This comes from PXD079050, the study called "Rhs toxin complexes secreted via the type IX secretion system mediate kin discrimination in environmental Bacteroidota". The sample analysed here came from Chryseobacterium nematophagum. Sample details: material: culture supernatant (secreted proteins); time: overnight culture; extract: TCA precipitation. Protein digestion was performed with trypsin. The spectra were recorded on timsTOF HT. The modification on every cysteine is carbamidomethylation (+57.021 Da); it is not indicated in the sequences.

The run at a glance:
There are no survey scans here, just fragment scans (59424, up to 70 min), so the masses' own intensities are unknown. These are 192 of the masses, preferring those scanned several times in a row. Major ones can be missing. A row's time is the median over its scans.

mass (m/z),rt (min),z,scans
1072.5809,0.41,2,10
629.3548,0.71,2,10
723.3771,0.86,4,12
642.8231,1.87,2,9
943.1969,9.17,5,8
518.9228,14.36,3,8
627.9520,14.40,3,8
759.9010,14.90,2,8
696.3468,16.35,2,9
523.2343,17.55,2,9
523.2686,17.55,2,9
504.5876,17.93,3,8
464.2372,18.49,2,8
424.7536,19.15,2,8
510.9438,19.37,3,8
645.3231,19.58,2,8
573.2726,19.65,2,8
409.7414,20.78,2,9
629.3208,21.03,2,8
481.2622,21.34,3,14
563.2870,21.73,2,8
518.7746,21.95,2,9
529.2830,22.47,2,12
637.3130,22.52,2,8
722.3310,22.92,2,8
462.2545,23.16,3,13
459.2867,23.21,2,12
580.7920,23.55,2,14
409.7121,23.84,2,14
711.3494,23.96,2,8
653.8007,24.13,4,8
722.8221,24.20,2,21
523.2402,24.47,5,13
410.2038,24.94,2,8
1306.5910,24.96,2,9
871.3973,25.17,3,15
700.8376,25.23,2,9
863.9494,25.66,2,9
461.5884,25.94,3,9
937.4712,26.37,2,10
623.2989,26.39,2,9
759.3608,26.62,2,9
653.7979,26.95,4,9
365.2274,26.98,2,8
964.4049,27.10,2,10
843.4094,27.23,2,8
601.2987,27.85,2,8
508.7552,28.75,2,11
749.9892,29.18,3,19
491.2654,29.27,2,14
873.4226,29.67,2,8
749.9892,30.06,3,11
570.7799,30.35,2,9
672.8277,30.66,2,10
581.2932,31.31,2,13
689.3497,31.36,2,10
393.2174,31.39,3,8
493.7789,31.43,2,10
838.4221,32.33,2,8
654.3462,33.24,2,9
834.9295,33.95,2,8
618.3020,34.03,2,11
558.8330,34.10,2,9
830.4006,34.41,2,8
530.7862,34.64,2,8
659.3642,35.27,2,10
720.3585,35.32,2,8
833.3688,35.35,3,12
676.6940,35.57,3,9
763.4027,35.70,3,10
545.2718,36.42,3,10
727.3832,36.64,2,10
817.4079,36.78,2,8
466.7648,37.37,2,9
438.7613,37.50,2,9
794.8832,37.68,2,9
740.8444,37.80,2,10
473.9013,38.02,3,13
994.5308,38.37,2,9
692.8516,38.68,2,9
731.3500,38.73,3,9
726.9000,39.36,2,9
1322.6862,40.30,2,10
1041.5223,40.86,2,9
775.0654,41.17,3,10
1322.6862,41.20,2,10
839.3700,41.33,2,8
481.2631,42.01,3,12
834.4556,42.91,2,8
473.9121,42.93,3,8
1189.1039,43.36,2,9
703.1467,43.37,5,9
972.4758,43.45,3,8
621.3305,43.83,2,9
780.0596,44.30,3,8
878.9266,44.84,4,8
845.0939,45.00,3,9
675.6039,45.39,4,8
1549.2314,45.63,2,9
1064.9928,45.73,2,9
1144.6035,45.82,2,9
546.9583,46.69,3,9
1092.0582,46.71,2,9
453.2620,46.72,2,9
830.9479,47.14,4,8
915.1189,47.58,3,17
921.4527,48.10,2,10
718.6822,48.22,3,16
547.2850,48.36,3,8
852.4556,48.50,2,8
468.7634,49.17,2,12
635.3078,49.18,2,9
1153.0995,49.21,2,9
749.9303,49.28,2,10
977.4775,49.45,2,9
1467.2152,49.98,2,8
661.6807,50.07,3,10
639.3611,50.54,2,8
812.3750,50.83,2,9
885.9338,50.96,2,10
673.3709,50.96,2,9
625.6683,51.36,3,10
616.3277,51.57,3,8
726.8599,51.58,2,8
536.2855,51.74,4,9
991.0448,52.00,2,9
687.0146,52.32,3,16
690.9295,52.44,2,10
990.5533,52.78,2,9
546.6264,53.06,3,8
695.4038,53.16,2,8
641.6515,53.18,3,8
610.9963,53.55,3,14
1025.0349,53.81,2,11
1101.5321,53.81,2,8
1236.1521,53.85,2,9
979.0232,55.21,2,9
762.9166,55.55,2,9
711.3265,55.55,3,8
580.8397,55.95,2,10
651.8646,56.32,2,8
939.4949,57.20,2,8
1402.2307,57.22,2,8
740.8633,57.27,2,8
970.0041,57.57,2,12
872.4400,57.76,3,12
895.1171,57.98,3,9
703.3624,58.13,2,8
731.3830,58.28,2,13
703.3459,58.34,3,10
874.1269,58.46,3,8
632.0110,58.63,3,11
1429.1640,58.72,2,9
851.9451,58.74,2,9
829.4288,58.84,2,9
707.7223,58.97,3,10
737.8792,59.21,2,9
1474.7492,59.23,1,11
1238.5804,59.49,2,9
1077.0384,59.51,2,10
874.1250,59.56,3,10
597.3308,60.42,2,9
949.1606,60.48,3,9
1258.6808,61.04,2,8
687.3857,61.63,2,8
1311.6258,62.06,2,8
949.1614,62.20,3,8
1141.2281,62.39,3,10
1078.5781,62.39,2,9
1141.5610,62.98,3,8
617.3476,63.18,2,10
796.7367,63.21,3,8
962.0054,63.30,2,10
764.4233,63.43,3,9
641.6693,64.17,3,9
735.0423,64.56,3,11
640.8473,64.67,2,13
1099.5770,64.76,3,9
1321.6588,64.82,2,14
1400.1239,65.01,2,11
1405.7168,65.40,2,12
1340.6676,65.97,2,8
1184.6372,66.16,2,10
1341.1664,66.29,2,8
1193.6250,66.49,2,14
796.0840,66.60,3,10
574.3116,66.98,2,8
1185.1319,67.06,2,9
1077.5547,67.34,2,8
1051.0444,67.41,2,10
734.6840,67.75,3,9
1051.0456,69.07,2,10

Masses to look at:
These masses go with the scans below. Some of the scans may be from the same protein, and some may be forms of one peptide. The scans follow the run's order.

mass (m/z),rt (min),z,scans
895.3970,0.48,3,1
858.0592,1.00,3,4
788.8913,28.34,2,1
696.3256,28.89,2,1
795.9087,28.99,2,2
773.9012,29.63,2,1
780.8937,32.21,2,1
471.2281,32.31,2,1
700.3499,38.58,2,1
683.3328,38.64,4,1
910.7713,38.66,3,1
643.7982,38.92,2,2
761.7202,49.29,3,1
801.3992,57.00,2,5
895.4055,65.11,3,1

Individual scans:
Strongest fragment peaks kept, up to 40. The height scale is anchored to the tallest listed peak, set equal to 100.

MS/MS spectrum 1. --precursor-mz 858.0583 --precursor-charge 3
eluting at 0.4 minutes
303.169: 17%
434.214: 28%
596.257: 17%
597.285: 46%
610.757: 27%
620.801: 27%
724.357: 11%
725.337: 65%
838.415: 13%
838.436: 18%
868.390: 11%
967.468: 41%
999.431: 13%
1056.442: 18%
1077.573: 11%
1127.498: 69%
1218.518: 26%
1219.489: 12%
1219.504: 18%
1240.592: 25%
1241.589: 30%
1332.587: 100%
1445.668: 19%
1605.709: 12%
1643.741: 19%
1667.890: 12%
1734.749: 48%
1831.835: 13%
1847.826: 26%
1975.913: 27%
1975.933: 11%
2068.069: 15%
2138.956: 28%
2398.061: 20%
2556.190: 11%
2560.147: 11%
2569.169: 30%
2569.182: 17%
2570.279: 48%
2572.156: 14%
Peak labels: 434.214: y3; 597.285: y4; 725.337: y5; 838.415: y6; 967.468: y7; 1127.498: y8; 1240.592: y9; 620.801: y9^2; 999.431: b8; 1056.442: b9; 1219.504: b10; 1332.587: b11; 1445.668: b12; 1605.709: b13; 1734.749: b14; 1847.826: b15; 1975.913: b16; 2138.956: b17; 2398.061: b19; 2572.156: parent; 1241.589: y9 isotope
Rank 1: TGYHTEYFGYILCELQYMQR [99%]

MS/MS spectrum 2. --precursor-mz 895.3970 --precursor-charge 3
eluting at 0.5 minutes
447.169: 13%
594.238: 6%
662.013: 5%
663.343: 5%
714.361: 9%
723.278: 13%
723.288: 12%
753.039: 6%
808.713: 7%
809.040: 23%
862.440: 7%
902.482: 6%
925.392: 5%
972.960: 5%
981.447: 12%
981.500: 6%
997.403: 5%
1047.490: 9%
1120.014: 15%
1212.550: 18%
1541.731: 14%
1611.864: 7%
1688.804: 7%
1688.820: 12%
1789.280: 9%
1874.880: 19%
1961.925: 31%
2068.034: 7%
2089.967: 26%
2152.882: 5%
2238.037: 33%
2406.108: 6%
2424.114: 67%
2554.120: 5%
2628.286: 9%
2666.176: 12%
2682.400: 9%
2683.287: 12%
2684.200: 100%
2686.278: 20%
Peak labels: 902.482: y7; 663.343: y10^2; 1541.731: y12; 1688.804: y13; 1874.880: y14; 1961.925: y15; 981.447: y15^2; 2238.037: y17; 2424.114: y18; 1212.550: y18^2; 447.169: b3; 594.238: b4; 723.278: b5; 972.960: y15-17^2; 2406.108: y18-18; 2684.200: parent
Rank 1: MEWFESWFDTPYYHLLYSNR [90%]

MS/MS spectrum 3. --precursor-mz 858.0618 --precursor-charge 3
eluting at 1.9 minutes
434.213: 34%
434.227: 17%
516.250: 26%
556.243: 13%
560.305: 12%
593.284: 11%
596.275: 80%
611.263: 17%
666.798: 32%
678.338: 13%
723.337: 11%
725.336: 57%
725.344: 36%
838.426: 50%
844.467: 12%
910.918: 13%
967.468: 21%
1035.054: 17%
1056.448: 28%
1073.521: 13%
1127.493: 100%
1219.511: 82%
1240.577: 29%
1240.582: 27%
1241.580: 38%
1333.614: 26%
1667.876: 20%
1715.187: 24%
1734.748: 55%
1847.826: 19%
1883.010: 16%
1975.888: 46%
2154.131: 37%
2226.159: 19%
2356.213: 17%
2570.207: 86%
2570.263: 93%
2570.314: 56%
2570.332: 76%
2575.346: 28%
Same precursor as scan 1. Recurring here: that scan's b15, b16, y3, y5, y6, y7, y8 and y9.
Peak labels: 434.213: y3; 725.336: y5; 838.426: y6; 967.468: y7; 1127.493: y8; 1240.582: y9; 1056.448: b9; 1219.511: b10; 666.798: b11^2; 723.337: b12^2; 1734.748: b14; 1847.826: b15; 1975.888: b16; 516.250: ILCE internal; 1241.580: y9 isotope
Rank 1: TGYHTEYFGYILCELQYMQR [90%]

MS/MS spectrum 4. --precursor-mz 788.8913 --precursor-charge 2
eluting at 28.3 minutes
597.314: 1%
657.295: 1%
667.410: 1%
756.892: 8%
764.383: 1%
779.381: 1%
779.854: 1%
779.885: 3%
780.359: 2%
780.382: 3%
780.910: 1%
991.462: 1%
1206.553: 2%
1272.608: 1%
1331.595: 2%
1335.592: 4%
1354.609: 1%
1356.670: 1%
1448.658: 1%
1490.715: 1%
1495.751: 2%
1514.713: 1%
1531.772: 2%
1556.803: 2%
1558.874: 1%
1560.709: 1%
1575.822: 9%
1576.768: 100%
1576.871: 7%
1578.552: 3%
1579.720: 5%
Peak labels: 991.462: y8; 1206.553: y11; 1335.592: y12; 1448.658: y13; 1331.595: b12; 657.295: b12-18^2; 756.892: parent-64^2; 779.885: parent-18^2; 780.382: parent-17^2; 1576.768: parent
Rank 1: KIEGSANM(ox)YSFSVK [90%]

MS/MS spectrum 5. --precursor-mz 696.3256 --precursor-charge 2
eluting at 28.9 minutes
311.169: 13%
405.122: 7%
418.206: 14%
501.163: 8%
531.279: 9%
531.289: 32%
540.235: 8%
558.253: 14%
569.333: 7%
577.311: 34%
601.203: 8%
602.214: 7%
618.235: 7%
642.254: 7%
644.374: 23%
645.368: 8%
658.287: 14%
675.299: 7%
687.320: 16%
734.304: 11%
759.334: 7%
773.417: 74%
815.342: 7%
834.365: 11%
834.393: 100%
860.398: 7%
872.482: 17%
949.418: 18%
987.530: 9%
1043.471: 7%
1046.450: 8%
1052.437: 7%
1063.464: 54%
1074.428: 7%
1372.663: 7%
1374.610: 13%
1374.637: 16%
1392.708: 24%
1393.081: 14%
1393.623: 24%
Peak labels: 577.311: y5; 834.393: y7; 949.418: y8; 1063.464: y9; 558.253: b5; 815.342: b7; 311.169: b3-18; 687.320: parent-18^2
Rank 1: NTINDPCPTGFR [90%]
Probably mixed in: SDDSNVEIIENR (2+, m/z 695.83): 405.122: b4; 418.206: y3; 531.289: y4; 618.235: b6; 644.374: y5; 773.417: y6; 872.482: y7

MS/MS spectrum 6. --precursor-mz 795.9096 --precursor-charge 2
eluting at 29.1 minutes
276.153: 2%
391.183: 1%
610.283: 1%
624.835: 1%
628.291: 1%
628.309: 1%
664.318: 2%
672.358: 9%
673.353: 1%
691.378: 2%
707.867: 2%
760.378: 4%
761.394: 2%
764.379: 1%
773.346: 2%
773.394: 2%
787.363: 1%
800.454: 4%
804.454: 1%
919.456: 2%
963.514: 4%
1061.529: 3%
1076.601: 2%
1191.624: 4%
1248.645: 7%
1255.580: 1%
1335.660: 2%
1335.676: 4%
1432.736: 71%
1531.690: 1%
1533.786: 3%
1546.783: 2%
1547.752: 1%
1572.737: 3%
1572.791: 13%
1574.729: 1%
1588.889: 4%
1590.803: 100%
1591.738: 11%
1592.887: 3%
Peak labels: 691.378: y6; 804.454: y7; 673.353: y6-18
Rank 1: ALEDVEEIGTTEKR isolated at M+1 [60%]

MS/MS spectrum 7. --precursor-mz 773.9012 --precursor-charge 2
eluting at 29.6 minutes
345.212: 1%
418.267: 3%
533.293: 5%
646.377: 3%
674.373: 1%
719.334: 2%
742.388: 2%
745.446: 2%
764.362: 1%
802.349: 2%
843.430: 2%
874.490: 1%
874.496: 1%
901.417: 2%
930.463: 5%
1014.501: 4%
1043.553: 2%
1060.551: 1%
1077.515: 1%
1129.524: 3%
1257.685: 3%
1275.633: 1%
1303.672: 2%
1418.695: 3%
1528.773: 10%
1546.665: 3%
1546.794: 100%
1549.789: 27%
Peak labels: 345.212: y3; 674.373: y6; 874.490: y8; 1060.551: y10; 1275.633: y12
Rank 1: GNVTNGETVTLDPTK isolated at M+1 [85%]

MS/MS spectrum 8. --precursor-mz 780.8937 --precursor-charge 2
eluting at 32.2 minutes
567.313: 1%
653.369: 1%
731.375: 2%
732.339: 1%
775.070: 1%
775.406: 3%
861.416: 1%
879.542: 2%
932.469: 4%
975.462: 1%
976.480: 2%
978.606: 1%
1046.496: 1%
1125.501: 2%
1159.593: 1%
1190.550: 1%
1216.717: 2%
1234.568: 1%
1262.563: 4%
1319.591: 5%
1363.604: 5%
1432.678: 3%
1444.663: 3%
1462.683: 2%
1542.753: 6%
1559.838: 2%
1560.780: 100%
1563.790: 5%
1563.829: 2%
Against scan 4, this peptide measures about 16.00 Da lighter. Moved by the same mass: scan 4's y8 to 975.462, y11 to 1190.550, y12 to 1319.591, y13 to 1432.678.
Peak labels: 567.313: y5; 861.416: y7; 975.462: y8; 1046.496: y9; 1190.550: y11; 1319.591: y12; 1432.678: y13; 1560.780: parent
Rank 1: KIEGSANMYSFSVK [90%]

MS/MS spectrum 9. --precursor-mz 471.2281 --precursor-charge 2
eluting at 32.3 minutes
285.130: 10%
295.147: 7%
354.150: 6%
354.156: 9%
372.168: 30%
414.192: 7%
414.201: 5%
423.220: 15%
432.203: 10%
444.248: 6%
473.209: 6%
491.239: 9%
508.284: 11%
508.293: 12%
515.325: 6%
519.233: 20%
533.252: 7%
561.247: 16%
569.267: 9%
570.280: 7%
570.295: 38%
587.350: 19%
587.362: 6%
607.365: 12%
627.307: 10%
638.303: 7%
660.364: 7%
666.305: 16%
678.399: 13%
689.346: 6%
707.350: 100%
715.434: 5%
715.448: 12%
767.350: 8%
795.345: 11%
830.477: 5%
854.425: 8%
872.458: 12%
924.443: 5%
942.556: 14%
Peak labels: 423.220: y3; 570.295: y4; 707.350: y5; 854.425: y6; 372.168: b3; 519.233: b4; 666.305: b5; 795.345: b6; 689.346: y5-18; 354.156: b3-18; 491.239: a4; 767.350: a6; 295.147: FF internal; 432.203: FHF internal; 561.247: HFFE internal
Rank 1: SFHFFEK [99%]

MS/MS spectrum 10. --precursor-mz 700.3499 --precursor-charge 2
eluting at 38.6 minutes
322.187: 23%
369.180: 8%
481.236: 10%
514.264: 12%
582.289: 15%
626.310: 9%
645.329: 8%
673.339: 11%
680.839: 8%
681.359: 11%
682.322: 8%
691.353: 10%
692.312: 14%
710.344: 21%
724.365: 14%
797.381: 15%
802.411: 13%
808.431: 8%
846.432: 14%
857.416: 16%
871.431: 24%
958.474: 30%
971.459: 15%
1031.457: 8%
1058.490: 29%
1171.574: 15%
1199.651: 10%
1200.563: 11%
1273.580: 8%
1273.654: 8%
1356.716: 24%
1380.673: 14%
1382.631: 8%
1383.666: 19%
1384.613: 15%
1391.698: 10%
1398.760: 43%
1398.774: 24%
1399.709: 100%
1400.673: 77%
Peak labels: 481.236: y4; 582.289: y5; 710.344: y6; 857.416: y7; 971.459: y8; 1058.490: y9; 1171.574: y10
Rank 1: LDLSNFQTYNGK [99%]

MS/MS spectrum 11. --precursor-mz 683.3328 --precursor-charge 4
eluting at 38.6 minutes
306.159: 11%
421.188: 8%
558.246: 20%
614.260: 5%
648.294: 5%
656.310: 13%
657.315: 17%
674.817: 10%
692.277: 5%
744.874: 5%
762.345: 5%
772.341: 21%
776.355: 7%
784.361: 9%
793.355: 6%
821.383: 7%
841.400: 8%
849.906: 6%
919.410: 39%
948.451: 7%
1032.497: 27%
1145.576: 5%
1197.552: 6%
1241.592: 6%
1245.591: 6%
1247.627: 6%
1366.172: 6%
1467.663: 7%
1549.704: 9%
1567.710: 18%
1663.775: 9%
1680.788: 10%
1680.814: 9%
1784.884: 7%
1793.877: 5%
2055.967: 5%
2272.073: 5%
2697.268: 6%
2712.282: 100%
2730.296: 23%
Peak labels: 306.159: y2; 421.188: y3; 558.246: y4; 657.315: y5; 772.341: y6; 919.410: y7; 1032.497: y8; 1145.576: y9; 744.874: y12^2; 793.355: b13^2; 849.906: b14^2; 821.383: b7-17; 948.451: b8-18; 1467.663: b12-17; 1567.710: b13-18; 784.361: b13-18^2; 1680.788: b14-18; 841.400: b14-17^2; 1793.877: b15-18; 2055.967: b17-18; 2730.296: parent
Rank 1: QSIEHDKQFENQTLIFDVHDMR [90%]

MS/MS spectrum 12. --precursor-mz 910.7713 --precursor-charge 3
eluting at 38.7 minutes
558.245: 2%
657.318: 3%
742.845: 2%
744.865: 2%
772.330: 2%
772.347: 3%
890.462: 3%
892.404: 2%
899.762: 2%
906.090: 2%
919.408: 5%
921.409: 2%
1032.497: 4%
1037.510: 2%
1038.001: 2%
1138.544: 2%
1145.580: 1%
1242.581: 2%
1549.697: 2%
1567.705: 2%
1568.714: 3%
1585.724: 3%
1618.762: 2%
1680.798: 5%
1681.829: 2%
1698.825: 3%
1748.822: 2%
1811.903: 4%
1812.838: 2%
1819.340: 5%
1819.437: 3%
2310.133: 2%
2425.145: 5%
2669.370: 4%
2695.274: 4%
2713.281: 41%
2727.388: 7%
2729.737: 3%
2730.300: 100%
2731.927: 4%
Same neutral mass as scan 11, at another charge and at about the same time. Shared peaks include that scan's y4, y5, y6, y7, y8, y9 and y12^2.
Peak labels: 558.245: y4; 657.318: y5; 772.347: y6; 919.408: y7; 1032.497: y8; 1145.580: y9; 744.865: y12^2; 1242.581: b10; 742.845: b12^2; 1585.724: b13; 1698.825: b14; 1811.903: b15; 1037.510: b17^2; 2310.133: b19; 2425.145: b20; 1567.705: b13-18; 1568.714: b13-17; 1680.798: b14-18; 2730.300: parent
Rank 1: QSIEHDKQFENQTLIFDVHDMR [90%]

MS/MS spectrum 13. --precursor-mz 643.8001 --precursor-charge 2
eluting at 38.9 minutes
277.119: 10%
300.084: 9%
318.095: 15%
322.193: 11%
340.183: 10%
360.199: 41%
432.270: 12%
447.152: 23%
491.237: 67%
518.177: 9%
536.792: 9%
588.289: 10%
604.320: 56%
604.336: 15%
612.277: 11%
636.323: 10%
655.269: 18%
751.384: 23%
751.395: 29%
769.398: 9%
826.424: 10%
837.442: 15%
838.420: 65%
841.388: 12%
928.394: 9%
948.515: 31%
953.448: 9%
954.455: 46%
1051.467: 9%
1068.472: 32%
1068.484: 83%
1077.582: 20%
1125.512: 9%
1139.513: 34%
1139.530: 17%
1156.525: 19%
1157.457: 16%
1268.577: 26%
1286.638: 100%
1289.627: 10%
Peak labels: 360.199: y3; 491.237: y4; 604.320: y5; 751.395: y6; 838.420: y7; 953.448: y8; 1068.472: y9; 1139.513: y10; 300.084: DDS-18 internal; 318.095: DDS internal
Rank 1: FADDSFIMGQR [99%]

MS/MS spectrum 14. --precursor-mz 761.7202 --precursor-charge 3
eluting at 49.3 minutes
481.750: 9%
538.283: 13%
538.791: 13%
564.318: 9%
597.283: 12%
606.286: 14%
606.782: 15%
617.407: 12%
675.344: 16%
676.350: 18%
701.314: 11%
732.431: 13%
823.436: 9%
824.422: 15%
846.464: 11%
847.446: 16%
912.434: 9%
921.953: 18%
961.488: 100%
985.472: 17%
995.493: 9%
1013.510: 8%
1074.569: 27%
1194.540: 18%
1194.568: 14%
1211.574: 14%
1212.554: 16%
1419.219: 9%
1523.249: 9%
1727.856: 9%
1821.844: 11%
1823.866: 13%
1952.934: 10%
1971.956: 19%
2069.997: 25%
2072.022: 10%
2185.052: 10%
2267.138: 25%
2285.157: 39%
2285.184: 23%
Peak labels: nothing assigned
Rank 1: not identified

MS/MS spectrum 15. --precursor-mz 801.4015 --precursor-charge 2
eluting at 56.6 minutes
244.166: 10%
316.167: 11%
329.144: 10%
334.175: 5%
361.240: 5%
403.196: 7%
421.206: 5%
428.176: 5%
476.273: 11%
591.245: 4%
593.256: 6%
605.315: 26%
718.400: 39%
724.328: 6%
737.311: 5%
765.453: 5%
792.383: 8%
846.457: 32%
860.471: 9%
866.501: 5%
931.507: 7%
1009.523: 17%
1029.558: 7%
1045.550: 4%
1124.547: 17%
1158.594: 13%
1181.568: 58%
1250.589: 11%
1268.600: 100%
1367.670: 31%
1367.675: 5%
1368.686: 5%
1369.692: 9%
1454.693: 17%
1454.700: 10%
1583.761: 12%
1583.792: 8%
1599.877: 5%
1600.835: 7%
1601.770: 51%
Peak labels: nothing assigned
Rank 1: none found

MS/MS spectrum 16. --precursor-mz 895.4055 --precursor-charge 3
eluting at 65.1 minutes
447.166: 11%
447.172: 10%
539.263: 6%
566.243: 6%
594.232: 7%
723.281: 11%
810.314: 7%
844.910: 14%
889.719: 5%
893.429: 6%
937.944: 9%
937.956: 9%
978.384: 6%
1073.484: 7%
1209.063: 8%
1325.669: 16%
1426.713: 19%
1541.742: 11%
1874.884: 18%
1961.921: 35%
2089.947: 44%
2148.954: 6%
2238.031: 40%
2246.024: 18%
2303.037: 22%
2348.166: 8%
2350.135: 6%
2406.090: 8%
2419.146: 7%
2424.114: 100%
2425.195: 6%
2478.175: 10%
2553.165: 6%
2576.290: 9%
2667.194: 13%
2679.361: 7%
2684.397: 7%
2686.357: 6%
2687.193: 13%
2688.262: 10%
The same precursor as scan 2, but 65 min later. Shared peaks include scan 2's b3, b4, b5, y12, y14, y15, y17 and y18.
Peak labels: 539.263: y4; 1325.669: y10; 1426.713: y11; 1541.742: y12; 844.910: y13^2; 1874.884: y14; 937.944: y14^2; 1961.921: y15; 2238.031: y17; 2424.114: y18; 2553.165: y19; 447.172: b3; 594.232: b4; 723.281: b5; 810.314: b6; 1073.484: b16^2; 2406.090: y18-18; 978.384: b7-18; 566.243: a4; 889.719: parent-17^3
Rank 1: MEWFESWFDTPYYHLLYSNR [99%]

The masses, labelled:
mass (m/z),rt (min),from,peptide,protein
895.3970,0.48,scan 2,MEWFESWFDTPYYHLLYSNR,Class I SAM-dependent methyltransferase (A0A3M7L794)
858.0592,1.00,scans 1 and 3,TGYHTEYFGYILCELQYMQR,paaI
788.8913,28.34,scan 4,KIEGSANM(ox)YSFSVK,DUF3757 domain-containing protein (A0A3M7L6R9)
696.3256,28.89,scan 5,NTINDPCPTGFR,Uncharacterized protein (A0A3M7L6M1)
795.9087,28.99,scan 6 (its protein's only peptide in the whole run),ALEDVEEIGTTEKR isolated at M+1 (uncertain),"gyrB, if the peptide is right (rests on one peptide)"
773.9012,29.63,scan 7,GNVTNGETVTLDPTK isolated at M+1,Multidrug transporter (A0A3M7LD96)
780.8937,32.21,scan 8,KIEGSANMYSFSVK,DUF3757 domain-containing protein (A0A3M7L6R9)
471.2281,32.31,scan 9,SFHFFEK,Class I SAM-dependent methyltransferase (A0A3M7L794)
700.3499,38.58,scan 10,LDLSNFQTYNGK,Linear amide C-N hydrolase (A0A3M7LD05)
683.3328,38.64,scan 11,QSIEHDKQFENQTLIFDVHDMR,Class I SAM-dependent methyltransferase (A0A3M7L794)
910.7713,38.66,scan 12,QSIEHDKQFENQTLIFDVHDMR,Class I SAM-dependent methyltransferase (A0A3M7L794)
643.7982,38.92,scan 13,FADDSFIMGQR,paaI
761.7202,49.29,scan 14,unknown,-
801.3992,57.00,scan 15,unknown,-
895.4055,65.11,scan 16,MEWFESWFDTPYYHLLYSNR,Class I SAM-dependent methyltransferase (A0A3M7L794)

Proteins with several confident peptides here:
- Scans 1, 3 and 13: 2 peptides of Phenylacetate-CoA oxygenase subunit PaaI (paaI, A0A3M7LE12). These scans cover residues 11-21 and 223-242 of its 249 residues.
- Scans 2, 9, 11, 12 and 16: 3 peptides of Class I SAM-dependent methyltransferase (D1632_13550, A0A3M7L794). These scans cover residues 1-20, 73-94 and 188-194 of its 240 residues.